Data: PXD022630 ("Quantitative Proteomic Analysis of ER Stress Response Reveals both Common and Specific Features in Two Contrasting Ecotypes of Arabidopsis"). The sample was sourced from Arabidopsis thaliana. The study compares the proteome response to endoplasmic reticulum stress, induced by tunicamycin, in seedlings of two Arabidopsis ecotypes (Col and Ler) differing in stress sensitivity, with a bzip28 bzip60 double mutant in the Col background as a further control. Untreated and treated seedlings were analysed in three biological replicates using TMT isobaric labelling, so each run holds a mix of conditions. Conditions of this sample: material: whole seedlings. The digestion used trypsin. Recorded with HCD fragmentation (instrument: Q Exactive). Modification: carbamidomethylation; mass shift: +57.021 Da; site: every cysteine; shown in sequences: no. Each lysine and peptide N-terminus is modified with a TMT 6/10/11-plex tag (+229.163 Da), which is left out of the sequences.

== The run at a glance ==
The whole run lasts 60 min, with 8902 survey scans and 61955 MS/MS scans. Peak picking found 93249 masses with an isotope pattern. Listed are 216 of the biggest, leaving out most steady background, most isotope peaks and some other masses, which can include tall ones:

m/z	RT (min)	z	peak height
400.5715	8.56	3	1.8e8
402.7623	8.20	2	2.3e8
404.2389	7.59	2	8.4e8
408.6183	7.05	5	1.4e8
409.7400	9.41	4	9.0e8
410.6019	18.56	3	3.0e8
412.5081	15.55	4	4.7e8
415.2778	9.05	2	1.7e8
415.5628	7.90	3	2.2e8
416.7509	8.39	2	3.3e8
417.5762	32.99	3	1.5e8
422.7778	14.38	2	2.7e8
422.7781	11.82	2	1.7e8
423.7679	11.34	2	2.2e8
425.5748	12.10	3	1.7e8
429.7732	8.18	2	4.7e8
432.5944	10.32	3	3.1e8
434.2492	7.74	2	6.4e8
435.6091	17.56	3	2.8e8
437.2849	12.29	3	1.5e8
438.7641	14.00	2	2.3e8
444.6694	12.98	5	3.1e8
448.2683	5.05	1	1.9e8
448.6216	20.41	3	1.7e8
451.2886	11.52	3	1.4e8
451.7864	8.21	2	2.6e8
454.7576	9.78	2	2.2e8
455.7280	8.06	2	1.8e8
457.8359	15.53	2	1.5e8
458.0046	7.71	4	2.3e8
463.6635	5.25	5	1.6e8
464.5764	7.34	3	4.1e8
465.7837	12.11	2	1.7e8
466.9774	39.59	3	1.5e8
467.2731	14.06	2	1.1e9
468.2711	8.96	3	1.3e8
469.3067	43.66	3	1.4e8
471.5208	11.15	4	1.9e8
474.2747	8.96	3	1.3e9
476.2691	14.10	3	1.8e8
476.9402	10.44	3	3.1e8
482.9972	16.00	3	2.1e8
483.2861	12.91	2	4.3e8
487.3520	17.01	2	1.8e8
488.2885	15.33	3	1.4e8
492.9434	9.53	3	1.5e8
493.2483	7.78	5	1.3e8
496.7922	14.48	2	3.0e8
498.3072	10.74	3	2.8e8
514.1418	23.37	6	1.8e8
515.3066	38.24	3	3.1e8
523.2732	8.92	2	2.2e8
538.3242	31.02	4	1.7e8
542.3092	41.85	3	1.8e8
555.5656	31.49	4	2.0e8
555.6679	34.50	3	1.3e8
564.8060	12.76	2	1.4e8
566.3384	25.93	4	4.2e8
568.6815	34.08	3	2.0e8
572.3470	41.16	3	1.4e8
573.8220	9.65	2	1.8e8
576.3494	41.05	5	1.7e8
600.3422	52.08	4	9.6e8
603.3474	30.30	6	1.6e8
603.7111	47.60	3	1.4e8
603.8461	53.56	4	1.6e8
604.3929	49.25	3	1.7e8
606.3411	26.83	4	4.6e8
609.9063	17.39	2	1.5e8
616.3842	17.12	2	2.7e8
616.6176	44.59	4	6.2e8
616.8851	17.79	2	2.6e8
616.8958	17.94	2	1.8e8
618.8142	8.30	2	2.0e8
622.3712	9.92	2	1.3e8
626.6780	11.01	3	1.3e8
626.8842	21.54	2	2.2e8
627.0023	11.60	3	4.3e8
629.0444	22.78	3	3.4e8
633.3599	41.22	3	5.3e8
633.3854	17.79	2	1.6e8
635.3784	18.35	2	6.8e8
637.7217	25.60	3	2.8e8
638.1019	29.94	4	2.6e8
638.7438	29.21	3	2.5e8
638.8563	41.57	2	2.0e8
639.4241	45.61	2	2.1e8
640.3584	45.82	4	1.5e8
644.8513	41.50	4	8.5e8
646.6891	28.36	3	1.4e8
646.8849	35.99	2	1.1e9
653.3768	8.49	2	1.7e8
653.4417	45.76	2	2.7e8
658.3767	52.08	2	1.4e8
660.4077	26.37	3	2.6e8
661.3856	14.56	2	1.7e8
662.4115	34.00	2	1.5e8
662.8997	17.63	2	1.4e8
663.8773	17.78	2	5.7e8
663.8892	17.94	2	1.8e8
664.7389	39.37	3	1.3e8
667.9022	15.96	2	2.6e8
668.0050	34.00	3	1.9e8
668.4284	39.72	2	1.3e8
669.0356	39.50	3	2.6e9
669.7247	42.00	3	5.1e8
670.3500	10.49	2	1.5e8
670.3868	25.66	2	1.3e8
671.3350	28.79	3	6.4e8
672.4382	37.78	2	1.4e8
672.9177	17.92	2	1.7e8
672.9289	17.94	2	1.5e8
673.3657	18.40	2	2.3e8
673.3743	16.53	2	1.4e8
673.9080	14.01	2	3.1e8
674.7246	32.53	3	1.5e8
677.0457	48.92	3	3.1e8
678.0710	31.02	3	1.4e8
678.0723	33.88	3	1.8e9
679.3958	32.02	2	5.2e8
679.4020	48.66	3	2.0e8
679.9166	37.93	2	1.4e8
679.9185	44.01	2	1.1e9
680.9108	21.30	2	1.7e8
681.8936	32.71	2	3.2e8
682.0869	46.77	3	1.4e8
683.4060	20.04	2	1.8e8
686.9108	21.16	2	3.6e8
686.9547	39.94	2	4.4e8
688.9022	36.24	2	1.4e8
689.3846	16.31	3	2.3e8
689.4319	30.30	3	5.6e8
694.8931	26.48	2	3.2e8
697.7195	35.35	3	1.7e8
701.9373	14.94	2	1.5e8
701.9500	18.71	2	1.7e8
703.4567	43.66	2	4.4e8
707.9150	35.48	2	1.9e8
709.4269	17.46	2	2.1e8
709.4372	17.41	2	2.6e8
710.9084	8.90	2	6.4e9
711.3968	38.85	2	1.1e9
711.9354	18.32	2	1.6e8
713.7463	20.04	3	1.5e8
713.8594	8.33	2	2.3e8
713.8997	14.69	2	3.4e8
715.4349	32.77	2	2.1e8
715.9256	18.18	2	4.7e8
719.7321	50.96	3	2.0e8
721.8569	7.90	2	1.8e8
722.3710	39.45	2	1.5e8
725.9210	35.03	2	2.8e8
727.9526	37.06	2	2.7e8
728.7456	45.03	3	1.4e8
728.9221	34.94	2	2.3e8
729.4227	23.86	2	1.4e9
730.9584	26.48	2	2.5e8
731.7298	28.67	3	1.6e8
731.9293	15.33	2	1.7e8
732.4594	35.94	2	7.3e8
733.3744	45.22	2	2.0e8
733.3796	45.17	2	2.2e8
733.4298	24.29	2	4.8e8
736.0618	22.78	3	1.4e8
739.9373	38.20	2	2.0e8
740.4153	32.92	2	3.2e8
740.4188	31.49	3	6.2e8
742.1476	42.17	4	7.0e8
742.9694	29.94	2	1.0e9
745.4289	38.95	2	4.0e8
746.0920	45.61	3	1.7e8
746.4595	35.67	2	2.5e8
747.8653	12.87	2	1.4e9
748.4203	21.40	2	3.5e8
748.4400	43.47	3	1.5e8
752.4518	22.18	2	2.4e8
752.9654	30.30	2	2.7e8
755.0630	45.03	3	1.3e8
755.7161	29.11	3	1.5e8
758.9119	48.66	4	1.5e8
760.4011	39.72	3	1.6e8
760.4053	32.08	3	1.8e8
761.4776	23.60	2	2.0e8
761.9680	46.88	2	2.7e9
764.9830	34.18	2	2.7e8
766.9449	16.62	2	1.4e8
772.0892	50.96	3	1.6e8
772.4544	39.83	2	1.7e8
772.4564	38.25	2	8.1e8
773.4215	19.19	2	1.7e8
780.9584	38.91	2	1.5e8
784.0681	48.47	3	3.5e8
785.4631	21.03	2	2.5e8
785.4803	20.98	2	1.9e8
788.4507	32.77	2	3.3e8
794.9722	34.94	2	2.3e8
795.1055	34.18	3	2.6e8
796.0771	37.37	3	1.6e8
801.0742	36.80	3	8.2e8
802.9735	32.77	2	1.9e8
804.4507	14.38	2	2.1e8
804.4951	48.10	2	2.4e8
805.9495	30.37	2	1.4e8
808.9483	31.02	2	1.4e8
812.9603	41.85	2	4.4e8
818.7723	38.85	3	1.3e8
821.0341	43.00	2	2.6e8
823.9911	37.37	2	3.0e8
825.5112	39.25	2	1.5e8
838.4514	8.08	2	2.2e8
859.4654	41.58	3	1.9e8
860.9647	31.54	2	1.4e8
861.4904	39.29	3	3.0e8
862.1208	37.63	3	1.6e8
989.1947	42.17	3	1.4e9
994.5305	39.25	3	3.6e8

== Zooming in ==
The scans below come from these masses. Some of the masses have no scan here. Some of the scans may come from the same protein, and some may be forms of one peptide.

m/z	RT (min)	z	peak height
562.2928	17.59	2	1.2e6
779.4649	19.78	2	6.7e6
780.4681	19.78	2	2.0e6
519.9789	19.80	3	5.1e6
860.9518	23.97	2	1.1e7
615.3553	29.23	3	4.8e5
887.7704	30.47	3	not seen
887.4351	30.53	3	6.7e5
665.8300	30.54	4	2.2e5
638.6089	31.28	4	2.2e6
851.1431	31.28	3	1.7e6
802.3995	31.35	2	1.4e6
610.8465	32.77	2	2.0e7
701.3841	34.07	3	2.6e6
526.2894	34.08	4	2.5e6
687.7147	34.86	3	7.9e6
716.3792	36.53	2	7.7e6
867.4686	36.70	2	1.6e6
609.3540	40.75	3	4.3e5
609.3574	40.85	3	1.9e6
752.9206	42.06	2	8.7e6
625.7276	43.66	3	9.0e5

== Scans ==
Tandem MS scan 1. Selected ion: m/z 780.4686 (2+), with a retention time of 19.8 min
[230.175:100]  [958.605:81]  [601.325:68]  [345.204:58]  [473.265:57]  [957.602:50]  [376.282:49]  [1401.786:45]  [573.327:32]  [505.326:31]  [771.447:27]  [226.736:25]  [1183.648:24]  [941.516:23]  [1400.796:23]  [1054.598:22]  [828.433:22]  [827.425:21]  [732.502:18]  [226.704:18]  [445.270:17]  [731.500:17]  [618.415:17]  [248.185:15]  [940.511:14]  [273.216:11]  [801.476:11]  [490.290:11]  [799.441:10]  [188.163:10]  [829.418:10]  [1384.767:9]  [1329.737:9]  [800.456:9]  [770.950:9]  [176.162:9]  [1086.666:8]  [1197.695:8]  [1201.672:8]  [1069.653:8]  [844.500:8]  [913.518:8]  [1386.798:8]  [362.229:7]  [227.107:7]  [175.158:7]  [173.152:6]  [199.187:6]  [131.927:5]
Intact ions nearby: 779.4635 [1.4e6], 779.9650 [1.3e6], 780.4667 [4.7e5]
Rank 1: DQQPELLEK selected as M+2
Reliability: 0.99
From: Signal recognition particle subunit SRP54 3 (SRP-54C, P49967)
Identified fragments:
y1	376.282
y2	505.326
y3	618.415
y4	731.500
y6	957.602
b1	345.204
b2	473.265
b3	601.325
b5	827.425
b6	940.511
a2	445.270
a3	573.327
a5	799.441
prec-NH3 2+	770.950
int. PE	227.107
whole tag	230.175
y4 13C	732.502
prec-NH3 2+ 13C	771.447
a5 13C	800.456
b5 13C	828.433
b6 13C	941.516
y6 13C	958.605

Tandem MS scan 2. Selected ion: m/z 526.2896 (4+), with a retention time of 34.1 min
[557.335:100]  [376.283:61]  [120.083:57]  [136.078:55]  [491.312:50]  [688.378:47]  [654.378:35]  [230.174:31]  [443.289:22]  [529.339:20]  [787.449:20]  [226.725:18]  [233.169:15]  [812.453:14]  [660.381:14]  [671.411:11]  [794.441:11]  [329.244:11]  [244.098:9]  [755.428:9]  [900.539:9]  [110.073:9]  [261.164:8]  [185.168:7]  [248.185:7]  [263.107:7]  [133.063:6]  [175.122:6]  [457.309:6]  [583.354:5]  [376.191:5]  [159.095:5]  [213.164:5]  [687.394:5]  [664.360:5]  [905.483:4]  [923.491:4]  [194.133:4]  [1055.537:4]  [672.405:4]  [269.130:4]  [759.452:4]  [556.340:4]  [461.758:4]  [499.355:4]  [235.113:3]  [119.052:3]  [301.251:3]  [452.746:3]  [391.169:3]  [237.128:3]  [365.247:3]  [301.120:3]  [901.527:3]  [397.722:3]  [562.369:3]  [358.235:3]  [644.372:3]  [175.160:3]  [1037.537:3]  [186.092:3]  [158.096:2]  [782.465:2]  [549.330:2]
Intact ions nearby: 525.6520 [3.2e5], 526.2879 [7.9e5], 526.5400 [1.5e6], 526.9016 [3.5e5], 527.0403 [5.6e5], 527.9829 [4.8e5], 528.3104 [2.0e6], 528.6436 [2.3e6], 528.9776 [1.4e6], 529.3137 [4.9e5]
Rank 1: VNNMVLFDQGTYDK
Reliability: 0.99
From: Small ribosomal subunit protein eS25y (RPS25B, Q9SIK2)
Identified fragments:
y1	376.283
y2	491.312
y3	654.378
y4	755.428
y5	812.453
y7	1055.537
b1	329.244
b2	443.289
b3	557.335
b4	688.378
b5	787.449
b6	900.539
y5-H2O	794.441
y5-H2O 2+	397.722
y6-NH3	923.491
y6-H2O 2+	461.758
y7-H2O	1037.537
a1	301.251
a3	529.339
a4	660.381
a5	759.452
int. QG-CO	158.096
int. VL-CO	185.168
int. QG	186.092
int. VL	213.164
int. LF-CO	233.169
int. FD-CO	235.113
int. DQ	244.098
int. LF	261.164
int. FD	263.107
int. DQG	301.120
int. LFD	376.191
int. FDQ	391.169
immonium F	120.083
immonium Y	136.078
whole tag	230.174

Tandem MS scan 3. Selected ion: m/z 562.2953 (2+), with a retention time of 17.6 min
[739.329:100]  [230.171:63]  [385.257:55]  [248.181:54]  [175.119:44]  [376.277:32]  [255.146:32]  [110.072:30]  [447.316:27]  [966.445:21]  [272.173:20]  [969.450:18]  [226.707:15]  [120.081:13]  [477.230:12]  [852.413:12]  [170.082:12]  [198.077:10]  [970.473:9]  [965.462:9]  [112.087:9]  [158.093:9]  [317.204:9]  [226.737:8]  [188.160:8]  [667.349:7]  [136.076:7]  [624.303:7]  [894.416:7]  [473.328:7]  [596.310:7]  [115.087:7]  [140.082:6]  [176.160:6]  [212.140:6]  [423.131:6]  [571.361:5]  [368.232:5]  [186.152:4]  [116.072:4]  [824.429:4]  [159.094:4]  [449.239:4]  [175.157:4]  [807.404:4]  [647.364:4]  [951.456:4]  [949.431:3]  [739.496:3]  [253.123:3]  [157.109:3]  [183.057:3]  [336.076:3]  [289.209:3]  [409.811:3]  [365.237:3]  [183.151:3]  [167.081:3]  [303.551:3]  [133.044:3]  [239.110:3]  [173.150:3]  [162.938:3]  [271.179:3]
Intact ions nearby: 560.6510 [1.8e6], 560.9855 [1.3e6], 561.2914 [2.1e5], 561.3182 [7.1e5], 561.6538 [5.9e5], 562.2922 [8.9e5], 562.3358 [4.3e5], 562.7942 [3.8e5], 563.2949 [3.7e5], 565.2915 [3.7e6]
Rank 1: SCFDLPR
Reliability: 0.99
From: Protein VACUOLELESS GAMETOPHYTES (VLG, Q6NQN8)
Identified fragments:
y1	175.119
y2	272.173
y3	385.257
b1	317.204
b2	477.230
b3	624.303
b4	739.329
b5	852.413
y1-H2O	157.109
y1-NH3	158.093
y2-NH3	255.146
y3-NH3	368.232
a1	289.209
a2	449.239
a3	596.310
a5	824.429
int. CFD	423.131
immonium R-NH3	112.087
immonium F	120.081
immonium C(cam)	133.044
whole tag	230.171

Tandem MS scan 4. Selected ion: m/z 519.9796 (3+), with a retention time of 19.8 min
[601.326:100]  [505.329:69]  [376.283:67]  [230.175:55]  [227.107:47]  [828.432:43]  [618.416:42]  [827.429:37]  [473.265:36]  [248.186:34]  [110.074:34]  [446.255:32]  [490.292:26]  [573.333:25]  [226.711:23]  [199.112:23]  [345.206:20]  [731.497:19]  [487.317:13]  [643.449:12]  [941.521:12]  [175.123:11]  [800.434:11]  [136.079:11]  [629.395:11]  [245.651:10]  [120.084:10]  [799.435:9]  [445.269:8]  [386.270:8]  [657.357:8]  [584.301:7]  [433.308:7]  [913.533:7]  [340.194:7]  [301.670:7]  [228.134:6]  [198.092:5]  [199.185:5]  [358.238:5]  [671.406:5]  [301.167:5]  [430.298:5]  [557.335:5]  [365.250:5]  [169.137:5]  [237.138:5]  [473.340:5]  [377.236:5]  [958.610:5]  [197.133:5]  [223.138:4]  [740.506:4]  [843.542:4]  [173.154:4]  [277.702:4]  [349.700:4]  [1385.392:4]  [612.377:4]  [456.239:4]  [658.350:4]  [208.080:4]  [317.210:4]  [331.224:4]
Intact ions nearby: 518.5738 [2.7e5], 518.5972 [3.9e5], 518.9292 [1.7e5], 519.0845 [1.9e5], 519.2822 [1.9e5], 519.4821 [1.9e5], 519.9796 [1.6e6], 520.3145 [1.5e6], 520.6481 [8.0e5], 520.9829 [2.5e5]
Rank 1: DQQPELLEK
Reliability: 0.99
From: Signal recognition particle subunit SRP54 3 (SRP-54C, P49967)
Identified fragments:
y1	376.283
y2	505.329
y3	618.416
y4	731.497
b1	345.206
b2	473.265
b3	601.326
b5	827.429
y2-H2O	487.317
b2-NH3	456.239
b3-NH3	584.301
a1	317.210
a2	445.269
a3	573.333
a5	799.435
int. PE-CO	199.112
int. PE	227.107
int. PEL	340.194
whole tag	230.175

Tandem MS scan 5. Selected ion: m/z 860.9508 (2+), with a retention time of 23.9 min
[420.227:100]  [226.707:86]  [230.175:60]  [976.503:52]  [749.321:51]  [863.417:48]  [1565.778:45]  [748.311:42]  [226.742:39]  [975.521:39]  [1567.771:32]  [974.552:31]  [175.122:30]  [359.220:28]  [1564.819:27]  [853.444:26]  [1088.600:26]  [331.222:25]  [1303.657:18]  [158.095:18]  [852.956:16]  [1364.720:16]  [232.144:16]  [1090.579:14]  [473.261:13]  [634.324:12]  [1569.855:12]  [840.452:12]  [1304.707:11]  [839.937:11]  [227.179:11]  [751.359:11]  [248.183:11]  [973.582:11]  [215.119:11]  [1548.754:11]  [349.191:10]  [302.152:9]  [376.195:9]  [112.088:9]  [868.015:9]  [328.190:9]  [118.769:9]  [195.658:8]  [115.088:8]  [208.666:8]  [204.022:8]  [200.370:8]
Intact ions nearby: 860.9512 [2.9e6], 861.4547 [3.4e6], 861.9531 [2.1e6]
Rank 1: ENCDLIIVDTSGR
Reliability: 0.99
From: Signal recognition particle subunit SRP54 3 (SRP-54C, P49967) (or a close relative)
Identified fragments:
y1	175.122
y2	232.144
y4	420.227
y6	634.324
y9	973.582
y10	1088.600
b1	359.220
b2	473.261
b4	748.311
y1-NH3	158.095
y2-NH3	215.119
y3-NH3	302.152
a1	331.222
int. IVD	328.190
immonium R-NH3	112.088
whole tag	230.175

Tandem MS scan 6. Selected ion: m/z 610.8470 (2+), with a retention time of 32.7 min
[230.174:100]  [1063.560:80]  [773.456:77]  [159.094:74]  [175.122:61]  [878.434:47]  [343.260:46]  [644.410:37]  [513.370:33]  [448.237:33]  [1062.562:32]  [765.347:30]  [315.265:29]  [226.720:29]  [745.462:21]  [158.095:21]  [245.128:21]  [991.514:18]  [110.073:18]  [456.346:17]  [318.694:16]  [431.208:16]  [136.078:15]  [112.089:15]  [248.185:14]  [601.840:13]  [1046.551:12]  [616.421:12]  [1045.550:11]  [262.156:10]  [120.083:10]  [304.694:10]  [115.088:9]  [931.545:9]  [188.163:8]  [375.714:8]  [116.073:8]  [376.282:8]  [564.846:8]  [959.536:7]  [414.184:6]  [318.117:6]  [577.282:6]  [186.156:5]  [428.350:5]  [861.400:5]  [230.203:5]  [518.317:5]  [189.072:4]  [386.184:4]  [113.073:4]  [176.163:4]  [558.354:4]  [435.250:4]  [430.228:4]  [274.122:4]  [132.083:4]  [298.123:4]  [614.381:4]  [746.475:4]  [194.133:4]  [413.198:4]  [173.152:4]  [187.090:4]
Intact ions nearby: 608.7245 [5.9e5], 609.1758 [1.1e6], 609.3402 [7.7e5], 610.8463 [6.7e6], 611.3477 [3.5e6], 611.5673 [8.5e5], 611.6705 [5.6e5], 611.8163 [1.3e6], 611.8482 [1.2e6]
Rank 1: LLGMEWSR
Reliability: 0.99
From: Outer envelope pore protein 24B, chloroplastic (OEP24B, Q8H0Y1)
Identified fragments:
y1	175.122
y2	262.156
y3	448.237
y4	577.282
y6	765.347
y7	878.434
b1	343.260
b2	456.346
b3	513.370
b4	644.410
b5	773.456
b6	959.536
y1-NH3	158.095
y2-NH3	245.128
y3-H2O	430.228
y3-NH3	431.208
y7-NH3	861.400
a1	315.265
a2	428.350
a4	616.421
a5	745.462
a6	931.545
prec-H2O 2+	601.840
int. GM	189.072
int. WS	274.122
int. GME	318.117
immonium R-NH3	112.089
immonium W	159.094
whole tag	230.174
a5 13C	746.475

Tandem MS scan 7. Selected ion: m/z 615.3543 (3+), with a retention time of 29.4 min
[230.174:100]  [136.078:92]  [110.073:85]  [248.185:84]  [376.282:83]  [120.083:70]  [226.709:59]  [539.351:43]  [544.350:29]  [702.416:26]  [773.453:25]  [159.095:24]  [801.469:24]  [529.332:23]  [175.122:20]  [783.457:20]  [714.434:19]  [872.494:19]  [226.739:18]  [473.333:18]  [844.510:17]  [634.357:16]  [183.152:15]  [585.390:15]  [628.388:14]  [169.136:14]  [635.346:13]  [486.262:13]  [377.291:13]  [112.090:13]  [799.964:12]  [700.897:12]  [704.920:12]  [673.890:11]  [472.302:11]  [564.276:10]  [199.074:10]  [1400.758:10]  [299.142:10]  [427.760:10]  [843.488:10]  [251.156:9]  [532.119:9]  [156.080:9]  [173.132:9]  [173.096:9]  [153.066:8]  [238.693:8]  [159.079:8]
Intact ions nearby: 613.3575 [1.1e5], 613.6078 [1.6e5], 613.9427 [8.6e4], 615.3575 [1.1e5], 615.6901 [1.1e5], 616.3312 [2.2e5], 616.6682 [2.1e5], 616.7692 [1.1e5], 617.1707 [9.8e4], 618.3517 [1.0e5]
Rank 1: ELLESAQAAYYK
Reliability: 0.99
From: Serine/threonine-protein kinase SRK2G (SRK2G, P43292)
Identified fragments:
y1	376.282
y2	539.351
y3	702.416
y4	773.453
b2	472.302
b3	585.390
b4	714.434
b5	801.469
b6	872.494
b5-H2O	783.457
a6	844.510
immonium Y	136.078
whole tag	230.174
y1 13C	377.291

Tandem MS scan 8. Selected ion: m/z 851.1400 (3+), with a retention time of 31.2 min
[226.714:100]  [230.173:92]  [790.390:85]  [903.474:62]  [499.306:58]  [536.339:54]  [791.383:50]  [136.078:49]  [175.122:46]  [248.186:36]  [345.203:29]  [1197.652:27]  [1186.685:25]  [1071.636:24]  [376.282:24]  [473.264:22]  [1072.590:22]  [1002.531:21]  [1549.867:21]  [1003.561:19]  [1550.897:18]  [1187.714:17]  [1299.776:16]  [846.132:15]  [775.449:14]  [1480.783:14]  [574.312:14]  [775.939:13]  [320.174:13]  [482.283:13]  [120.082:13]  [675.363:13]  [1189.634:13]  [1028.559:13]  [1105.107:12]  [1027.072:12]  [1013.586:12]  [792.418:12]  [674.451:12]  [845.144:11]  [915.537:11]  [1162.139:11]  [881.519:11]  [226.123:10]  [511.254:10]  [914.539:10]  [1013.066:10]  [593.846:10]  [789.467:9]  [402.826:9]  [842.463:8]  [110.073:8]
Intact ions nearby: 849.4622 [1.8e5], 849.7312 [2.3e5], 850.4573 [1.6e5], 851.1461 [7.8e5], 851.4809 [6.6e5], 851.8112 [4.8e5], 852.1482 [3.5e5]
Rank 1: DQTTDLVSYIDSQKPQVR
Reliability: 0.99
From: hypothetical protein (AT9943_LOCUS11697, A0A7G2ENN3)
Identified fragments:
y1	175.122
y4	499.306
y7 2+	536.339
y8	1186.685
y8 2+	593.846
y9	1299.776
y11	1549.867
y11 2+	775.449
y13 2+	881.519
b1	345.203
b2	473.264
b3	574.312
b4	675.363
b5	790.390
b6	903.474
b7	1002.531
b11	1480.783
b14 2+	1027.072
y4-NH3	482.283
prec-H2O 3+	845.144
int. PQ	226.123
immonium Y	136.078
whole tag	230.173
y11 2+ 13C	775.939
b5 13C	791.383

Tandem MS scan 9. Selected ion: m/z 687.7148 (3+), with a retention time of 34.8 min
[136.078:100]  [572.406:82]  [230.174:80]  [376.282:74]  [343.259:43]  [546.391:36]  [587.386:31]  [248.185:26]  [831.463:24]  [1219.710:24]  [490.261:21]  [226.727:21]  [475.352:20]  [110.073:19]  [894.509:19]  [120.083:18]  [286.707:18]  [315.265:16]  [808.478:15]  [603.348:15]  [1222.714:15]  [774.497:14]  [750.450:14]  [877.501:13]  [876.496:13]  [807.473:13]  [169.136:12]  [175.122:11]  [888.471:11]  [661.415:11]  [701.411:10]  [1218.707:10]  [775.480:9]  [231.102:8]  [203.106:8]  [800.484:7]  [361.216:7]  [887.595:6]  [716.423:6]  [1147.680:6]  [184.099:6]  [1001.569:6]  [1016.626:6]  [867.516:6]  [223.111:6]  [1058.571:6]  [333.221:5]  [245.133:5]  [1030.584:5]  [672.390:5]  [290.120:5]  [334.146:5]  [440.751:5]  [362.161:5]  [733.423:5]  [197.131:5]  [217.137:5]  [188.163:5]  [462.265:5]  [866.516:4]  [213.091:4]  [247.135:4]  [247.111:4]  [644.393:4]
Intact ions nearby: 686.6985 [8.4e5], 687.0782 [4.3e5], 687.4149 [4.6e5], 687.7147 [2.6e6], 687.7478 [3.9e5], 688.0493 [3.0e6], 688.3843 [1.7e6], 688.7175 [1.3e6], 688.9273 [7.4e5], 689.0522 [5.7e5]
Rank 1: IPFYGSYTESDPVK
Reliability: 0.99
From: Signal recognition particle subunit SRP54 3 (SRP-54C, P49967) (or a close relative)
Identified fragments:
y1	376.282
y2	475.352
y3	572.406
y3 2+	286.707
b1	343.259
b3	587.386
b4	750.450
b5	807.473
b6	894.509
b6-H2O	876.496
a1	315.265
a6	866.516
int. PV-CO	169.136
int. PV	197.131
int. TE-CO	203.106
int. DP	213.091
int. PF-CO	217.137
int. TE	231.102
int. PF	245.133
immonium F	120.083
immonium Y	136.078
whole tag	230.174
b6-H2O 13C	877.501

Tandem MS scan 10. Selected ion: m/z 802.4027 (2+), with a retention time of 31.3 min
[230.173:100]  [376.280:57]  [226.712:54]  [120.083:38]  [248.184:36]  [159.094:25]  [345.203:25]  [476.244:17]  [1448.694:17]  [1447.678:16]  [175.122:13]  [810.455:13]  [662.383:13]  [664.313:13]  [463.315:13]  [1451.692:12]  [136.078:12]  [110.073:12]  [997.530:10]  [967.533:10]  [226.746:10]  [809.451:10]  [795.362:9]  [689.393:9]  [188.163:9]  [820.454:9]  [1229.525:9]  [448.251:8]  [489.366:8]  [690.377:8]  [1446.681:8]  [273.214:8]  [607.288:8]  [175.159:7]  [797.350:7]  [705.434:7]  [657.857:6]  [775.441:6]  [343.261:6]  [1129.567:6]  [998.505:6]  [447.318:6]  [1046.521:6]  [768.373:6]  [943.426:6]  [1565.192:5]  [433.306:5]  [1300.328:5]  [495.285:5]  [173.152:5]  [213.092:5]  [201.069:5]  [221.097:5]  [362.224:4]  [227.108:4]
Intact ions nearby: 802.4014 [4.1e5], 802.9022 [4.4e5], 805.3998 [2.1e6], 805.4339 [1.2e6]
Rank 1: DMMGMFGGGDK
Reliability: 0.95
From: Signal recognition particle subunit SRP54 3 (SRP-54C, P49967)
Identified fragments:
y1	376.280
y5	662.383
y6	809.451
y8	997.530
b1	345.203
b2	476.244
b3	607.288
b4	664.313
b5	795.362
a2	448.251
immonium F	120.083
whole tag	230.173

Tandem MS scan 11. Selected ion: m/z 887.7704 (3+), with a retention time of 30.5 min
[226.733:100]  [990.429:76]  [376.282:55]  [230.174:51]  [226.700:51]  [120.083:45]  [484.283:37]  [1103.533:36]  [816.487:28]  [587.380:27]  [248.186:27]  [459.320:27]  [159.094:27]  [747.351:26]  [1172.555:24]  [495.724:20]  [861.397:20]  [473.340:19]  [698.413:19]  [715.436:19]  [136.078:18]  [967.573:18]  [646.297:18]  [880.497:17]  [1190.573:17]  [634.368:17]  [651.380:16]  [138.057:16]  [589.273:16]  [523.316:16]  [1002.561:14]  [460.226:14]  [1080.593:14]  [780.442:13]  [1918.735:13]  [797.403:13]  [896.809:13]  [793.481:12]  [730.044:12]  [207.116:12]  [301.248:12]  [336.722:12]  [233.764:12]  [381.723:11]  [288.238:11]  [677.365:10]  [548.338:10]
Rank 1: DDEGTNELSFQEWTQQM(ox)K selected as M+1
Reliability: 0.95
From: Serine/threonine-protein kinase BSK1 (BSK1, Q944A7)
Identified fragments:
y1	376.282
y2	523.316
y3	651.380
y5	880.497
b2	460.226
b3	589.273
b4	646.297
b5	747.351
b6	861.397
b7	990.429
b8	1103.533
b9	1190.573
y2-CH4SO	459.320
y3-CH4SO	587.380
y3-NH3	634.368
y4-CH4SO	715.436
y4-NH3 2+	381.723
y5-CH4SO	816.487
y6-CH4SO	1002.561
b9-H2O	1172.555
immonium F	120.083
immonium W	159.094
whole tag	230.174

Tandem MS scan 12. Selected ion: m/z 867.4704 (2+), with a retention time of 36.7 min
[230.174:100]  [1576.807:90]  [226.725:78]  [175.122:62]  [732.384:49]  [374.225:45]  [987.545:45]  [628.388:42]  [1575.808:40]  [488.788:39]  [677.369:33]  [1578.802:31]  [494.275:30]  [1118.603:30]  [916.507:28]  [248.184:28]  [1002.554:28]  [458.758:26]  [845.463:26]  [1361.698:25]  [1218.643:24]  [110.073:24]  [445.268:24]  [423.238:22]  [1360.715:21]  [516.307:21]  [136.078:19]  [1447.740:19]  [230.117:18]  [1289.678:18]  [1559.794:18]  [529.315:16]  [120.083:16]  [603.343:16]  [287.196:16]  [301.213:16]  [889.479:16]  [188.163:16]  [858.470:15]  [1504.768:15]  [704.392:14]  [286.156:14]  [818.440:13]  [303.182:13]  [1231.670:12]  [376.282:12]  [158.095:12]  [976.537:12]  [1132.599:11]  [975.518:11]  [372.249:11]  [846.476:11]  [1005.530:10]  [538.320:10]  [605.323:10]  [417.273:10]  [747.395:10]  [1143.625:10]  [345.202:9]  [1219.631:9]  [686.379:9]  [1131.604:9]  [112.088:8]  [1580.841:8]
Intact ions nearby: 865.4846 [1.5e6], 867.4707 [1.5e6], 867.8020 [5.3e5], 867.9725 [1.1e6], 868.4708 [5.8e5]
Rank 1: GSAASELAAMLEAQR
Reliability: 0.99
From: a variant or close relative of Protein VACUOLELESS GAMETOPHYTES (VLG, Q6NQN8)
Identified fragments:
y1	175.122
y2	303.182
y6	747.395
y7	818.440
y8	889.479
y9	1002.554
y10	1131.604
y11	1218.643
y12	1289.678
y14	1447.740
b1	287.196
b2	374.225
b3	445.268
b4	516.307
b5	603.343
b6	732.384
b7	845.463
b8	916.507
b9	987.545
b10	1118.603
b11	1231.670
b12	1360.715
b14	1559.794
y1-NH3	158.095
y2-NH3	286.156
a3	417.273
a6	704.392
prec-H2O 2+	858.470
int. SAA	230.117
immonium R-NH3	112.088
whole tag	230.174
b7 13C	846.476
y10 13C	1132.599
y11 13C	1219.631
b12 13C	1361.698

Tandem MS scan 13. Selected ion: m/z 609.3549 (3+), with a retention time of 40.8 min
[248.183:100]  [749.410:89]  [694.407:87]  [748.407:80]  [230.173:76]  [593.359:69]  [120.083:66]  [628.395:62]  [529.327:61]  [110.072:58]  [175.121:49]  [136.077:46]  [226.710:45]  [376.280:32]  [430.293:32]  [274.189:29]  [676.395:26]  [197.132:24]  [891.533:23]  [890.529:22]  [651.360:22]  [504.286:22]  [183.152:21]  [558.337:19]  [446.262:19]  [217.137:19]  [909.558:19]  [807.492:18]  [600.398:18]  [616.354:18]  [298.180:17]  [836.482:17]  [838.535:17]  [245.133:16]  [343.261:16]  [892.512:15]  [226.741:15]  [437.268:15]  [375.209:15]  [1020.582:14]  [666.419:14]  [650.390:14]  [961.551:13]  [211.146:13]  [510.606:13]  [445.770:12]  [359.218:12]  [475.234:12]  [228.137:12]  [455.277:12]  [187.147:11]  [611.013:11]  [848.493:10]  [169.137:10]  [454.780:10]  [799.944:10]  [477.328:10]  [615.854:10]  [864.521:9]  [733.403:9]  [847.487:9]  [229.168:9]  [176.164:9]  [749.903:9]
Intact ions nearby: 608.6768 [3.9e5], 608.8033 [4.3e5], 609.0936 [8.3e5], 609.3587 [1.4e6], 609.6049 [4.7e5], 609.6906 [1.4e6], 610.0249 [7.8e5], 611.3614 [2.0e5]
Rank 1: SLYTITAVPFTEVR
Reliability: 0.99
From: TBC1 domain family member 15 (At5g52580, F4KG91)
Identified fragments:
y1	175.121
y2	274.189
y4	504.286
y5	651.360
y6	748.407
y7	847.487
b2	430.293
b3	593.359
b4	694.407
b5	807.492
b4-H2O	676.395
b6-H2O	890.529
b7-H2O	961.551
a4	666.419
immonium F	120.083
immonium Y	136.077
whole tag	230.173
b6-H2O 13C	891.533

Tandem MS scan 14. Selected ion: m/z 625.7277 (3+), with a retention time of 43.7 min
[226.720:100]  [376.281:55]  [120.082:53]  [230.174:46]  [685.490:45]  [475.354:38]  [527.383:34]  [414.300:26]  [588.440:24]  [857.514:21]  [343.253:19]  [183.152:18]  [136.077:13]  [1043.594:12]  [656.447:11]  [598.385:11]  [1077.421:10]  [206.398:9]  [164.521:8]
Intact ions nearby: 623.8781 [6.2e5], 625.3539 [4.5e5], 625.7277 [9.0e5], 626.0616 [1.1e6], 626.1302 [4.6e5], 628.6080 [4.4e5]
Rank 1: ALLQSDVSFPLVK
Reliability: 0.99
From: Signal recognition particle subunit SRP54 3 (SRP-54C, P49967) (or a close relative)
Identified fragments:
y1	376.281
y2	475.354
y3	588.440
y4	685.490
y4 2+	343.253
b2	414.300
b3	527.383
b6	857.514
b8	1043.594
immonium F	120.082
whole tag	230.174

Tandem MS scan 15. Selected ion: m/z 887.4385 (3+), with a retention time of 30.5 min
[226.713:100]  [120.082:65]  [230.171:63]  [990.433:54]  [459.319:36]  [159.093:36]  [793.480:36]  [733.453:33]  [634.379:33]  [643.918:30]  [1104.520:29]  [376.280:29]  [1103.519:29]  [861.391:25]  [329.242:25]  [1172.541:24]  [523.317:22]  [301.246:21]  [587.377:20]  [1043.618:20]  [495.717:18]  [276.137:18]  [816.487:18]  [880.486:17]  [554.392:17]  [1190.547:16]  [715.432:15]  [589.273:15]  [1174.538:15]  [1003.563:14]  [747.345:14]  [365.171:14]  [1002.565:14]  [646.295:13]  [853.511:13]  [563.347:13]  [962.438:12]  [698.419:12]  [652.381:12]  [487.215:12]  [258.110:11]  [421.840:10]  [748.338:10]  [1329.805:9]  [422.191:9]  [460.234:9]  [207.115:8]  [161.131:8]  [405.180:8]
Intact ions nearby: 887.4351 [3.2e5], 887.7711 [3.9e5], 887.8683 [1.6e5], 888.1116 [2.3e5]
Rank 1: DDEGTNELSFQEWTQQM(ox)K
Reliability: 0.99
From: Serine/threonine-protein kinase BSK1 (BSK1, Q944A7)
Identified fragments:
y1	376.280
y2	523.317
y5	880.486
b2	460.234
b3	589.273
b4	646.295
b5	747.345
b6	861.391
b7	990.433
b8	1103.519
b9	1190.547
y2-CH4SO	459.319
y3-CH4SO	587.377
y4-CH4SO	715.432
y5-CH4SO	816.487
y6-CH4SO	1002.565
b9-H2O	1172.541
a7	962.438
int. FQE	405.180
immonium F	120.082
immonium W	159.093
whole tag	230.171
b5 13C	748.338
y6-CH4SO 13C	1003.563
b8 13C	1104.520

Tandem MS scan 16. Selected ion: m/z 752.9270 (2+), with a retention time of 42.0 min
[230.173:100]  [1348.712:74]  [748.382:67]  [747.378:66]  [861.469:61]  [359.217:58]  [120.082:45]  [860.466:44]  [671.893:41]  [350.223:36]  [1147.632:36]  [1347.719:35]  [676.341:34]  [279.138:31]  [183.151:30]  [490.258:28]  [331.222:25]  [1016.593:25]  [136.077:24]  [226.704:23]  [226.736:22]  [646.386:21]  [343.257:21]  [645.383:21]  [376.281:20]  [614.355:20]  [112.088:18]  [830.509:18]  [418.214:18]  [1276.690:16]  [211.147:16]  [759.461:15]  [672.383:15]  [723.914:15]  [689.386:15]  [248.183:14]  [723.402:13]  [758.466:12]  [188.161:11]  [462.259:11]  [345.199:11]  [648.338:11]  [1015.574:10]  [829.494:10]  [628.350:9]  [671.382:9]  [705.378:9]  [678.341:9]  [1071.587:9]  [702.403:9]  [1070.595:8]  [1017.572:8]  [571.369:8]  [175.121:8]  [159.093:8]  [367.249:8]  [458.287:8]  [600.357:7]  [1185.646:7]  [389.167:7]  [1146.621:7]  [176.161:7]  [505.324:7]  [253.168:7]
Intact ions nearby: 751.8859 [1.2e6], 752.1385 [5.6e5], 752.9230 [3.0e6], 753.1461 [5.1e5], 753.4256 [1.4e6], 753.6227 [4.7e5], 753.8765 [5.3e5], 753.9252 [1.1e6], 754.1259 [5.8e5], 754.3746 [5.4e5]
Rank 1: EMWALPIRPY
Reliability: 0.99
From: hypothetical protein (AXX17_At1g61270, A0A178W1I8)
Identified fragments:
y2	279.138
y5	645.383
y6	758.466
y7	829.494
y8	1015.574
y9	1146.621
b1	359.217
b2	490.258
b3	676.341
b4	747.378
b5	860.466
b7	1070.595
y3-NH3	418.214
y5-NH3	628.350
a1	331.222
a2	462.259
a3	648.338
int. PIR	367.249
int. MWA	389.167
immonium R-NH3	112.088
immonium Y	136.077
immonium W	159.093
whole tag	230.173
b7 13C	1071.587

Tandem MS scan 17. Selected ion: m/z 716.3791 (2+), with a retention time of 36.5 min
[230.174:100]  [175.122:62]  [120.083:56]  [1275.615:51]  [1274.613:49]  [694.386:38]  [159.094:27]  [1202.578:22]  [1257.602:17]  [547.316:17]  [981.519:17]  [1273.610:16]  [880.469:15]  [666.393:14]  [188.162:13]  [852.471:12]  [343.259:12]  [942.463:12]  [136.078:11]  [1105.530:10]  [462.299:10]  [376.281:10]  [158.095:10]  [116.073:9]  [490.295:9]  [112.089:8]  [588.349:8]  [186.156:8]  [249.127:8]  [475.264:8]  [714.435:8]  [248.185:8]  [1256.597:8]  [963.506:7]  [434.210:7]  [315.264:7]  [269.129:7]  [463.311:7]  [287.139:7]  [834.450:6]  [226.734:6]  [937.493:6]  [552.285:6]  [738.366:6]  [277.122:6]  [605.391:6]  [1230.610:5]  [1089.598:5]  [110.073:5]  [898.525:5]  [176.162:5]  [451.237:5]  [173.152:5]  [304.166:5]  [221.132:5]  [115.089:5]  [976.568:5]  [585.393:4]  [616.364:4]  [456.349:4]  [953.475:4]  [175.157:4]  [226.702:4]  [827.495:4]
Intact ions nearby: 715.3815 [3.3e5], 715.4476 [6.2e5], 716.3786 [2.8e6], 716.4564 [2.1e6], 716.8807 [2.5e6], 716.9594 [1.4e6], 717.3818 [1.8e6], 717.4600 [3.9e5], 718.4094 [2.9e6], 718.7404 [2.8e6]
Rank 1: PYGFWTFER
Reliability: 0.99
From: hypothetical protein (AXX17_At1g61270, A0A178W1I8)
Identified fragments:
y1	175.122
y2	304.166
y3	451.237
y4	552.285
y5	738.366
y7	942.463
y8	1105.530
b2	490.295
b3	547.316
b4	694.386
b5	880.469
b6	981.519
y1-NH3	158.095
y2-NH3	287.139
y3-NH3	434.210
b6-H2O	963.506
a2	462.299
a4	666.393
a5	852.471
int. TF-CO	221.132
int. TF	249.127
int. FE	277.122
immonium R-NH3	112.089
immonium F	120.083
immonium Y	136.078
immonium W	159.094
whole tag	230.174

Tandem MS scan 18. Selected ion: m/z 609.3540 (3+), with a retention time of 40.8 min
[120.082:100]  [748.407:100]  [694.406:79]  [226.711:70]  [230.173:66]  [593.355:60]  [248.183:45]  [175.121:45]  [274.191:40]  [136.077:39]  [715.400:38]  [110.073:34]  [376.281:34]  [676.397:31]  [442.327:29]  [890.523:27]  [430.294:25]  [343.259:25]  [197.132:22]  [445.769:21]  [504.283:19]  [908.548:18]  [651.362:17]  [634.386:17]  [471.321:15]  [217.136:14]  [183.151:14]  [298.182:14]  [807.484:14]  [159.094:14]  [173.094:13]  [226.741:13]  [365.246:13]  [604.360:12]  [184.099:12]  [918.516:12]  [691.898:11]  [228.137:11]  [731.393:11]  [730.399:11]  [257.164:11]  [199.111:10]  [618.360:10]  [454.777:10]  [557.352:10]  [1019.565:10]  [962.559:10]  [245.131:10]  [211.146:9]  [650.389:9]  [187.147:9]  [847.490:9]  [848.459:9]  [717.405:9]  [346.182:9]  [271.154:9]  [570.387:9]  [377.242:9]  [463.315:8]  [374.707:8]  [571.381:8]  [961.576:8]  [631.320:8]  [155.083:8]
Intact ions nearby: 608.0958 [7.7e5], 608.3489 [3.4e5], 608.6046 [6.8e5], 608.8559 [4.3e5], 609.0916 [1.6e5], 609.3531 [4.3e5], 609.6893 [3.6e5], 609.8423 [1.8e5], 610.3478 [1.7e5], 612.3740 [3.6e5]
Same precursor as scan 13 and at about the same time. Shared peaks include scan 13's b3, b4, b5, y1, y2, y4, y5 and y6.
Rank 1: SLYTITAVPFTEVR
Reliability: 0.99
From: TBC1 domain family member 15 (At5g52580, F4KG91)
Identified fragments:
y1	175.121
y2	274.191
y4	504.283
y5	651.362
y6	748.407
y6 2+	374.707
y8	918.516
y9	1019.565
b2	430.294
b3	593.355
b4	694.406
b5	807.484
b6	908.548
y2-NH3	257.164
y6-H2O	730.399
b4-H2O	676.397
b6-H2O	890.523
b7-H2O	961.576
int. TA-H2O	155.083
int. TA	173.094
int. VP	197.132
int. PF-CO	217.136
int. PF	245.131
int. PFT	346.182
immonium F	120.082
immonium Y	136.077
whole tag	230.173

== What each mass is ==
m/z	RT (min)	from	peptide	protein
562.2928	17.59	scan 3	SCFDLPR	VLG
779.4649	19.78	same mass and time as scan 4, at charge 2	DQQPELLEK	SRP-54C
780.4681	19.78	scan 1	DQQPELLEK selected as M+2	SRP-54C
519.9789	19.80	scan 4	DQQPELLEK	SRP-54C
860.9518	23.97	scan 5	ENCDLIIVDTSGR	SRP-54C (or a close relative)
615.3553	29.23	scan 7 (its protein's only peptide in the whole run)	ELLESAQAAYYK	SRK2G (rests on one peptide)
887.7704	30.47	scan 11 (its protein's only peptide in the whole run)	DDEGTNELSFQEWTQQM(ox)K selected as M+1	BSK1 (rests on one peptide)
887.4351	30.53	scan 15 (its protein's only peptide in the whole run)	DDEGTNELSFQEWTQQM(ox)K	BSK1 (rests on one peptide)
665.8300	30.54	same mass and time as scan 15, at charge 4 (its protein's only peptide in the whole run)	DDEGTNELSFQEWTQQM(ox)K	BSK1 (rests on one peptide)
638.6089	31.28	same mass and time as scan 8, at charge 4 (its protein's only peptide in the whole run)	DQTTDLVSYIDSQKPQVR	hypothetical protein (A0A7G2ENN3) (rests on one peptide)
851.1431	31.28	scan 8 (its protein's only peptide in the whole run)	DQTTDLVSYIDSQKPQVR	hypothetical protein (A0A7G2ENN3) (rests on one peptide)
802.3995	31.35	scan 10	DMMGMFGGGDK	SRP-54C
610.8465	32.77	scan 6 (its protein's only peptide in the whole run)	LLGMEWSR	OEP24B (rests on one peptide)
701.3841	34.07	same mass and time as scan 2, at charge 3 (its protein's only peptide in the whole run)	VNNMVLFDQGTYDK	RPS25B (rests on one peptide)
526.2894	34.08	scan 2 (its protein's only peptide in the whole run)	VNNMVLFDQGTYDK	RPS25B (rests on one peptide)
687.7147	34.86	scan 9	IPFYGSYTESDPVK	SRP-54C (or a close relative)
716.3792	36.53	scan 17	PYGFWTFER	hypothetical protein (A0A178W1I8)
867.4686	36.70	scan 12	GSAASELAAMLEAQR	a variant or close relative of VLG
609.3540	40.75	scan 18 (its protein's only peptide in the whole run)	SLYTITAVPFTEVR	TBC1 domain family member 15 (F4KG91) (rests on one peptide)
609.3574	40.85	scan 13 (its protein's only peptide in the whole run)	SLYTITAVPFTEVR	TBC1 domain family member 15 (F4KG91) (rests on one peptide)
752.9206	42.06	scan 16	EMWALPIRPY	hypothetical protein (A0A178W1I8)
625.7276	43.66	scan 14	ALLQSDVSFPLVK	SRP-54C (or a close relative)

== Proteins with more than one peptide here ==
- Scans 1, 4, 5, 9, 10 and 14: 5 peptides of Signal recognition particle subunit SRP54 3 (SRP-54C, P49967). These scans cover residues 38-50, 157-170, 182-194, 314-322 and 485-495 of its 495 residues. 3 of the peptides could also come from a close relative.
- Scans 3 and 12: 2 peptides of Protein VACUOLELESS GAMETOPHYTES (VLG, Q6NQN8) or of its close relatives.
- Scans 16 and 17: 2 peptides of hypothetical protein (AXX17_At1g61270, A0A178W1I8). These scans cover residues 42-58 of its 98 residues.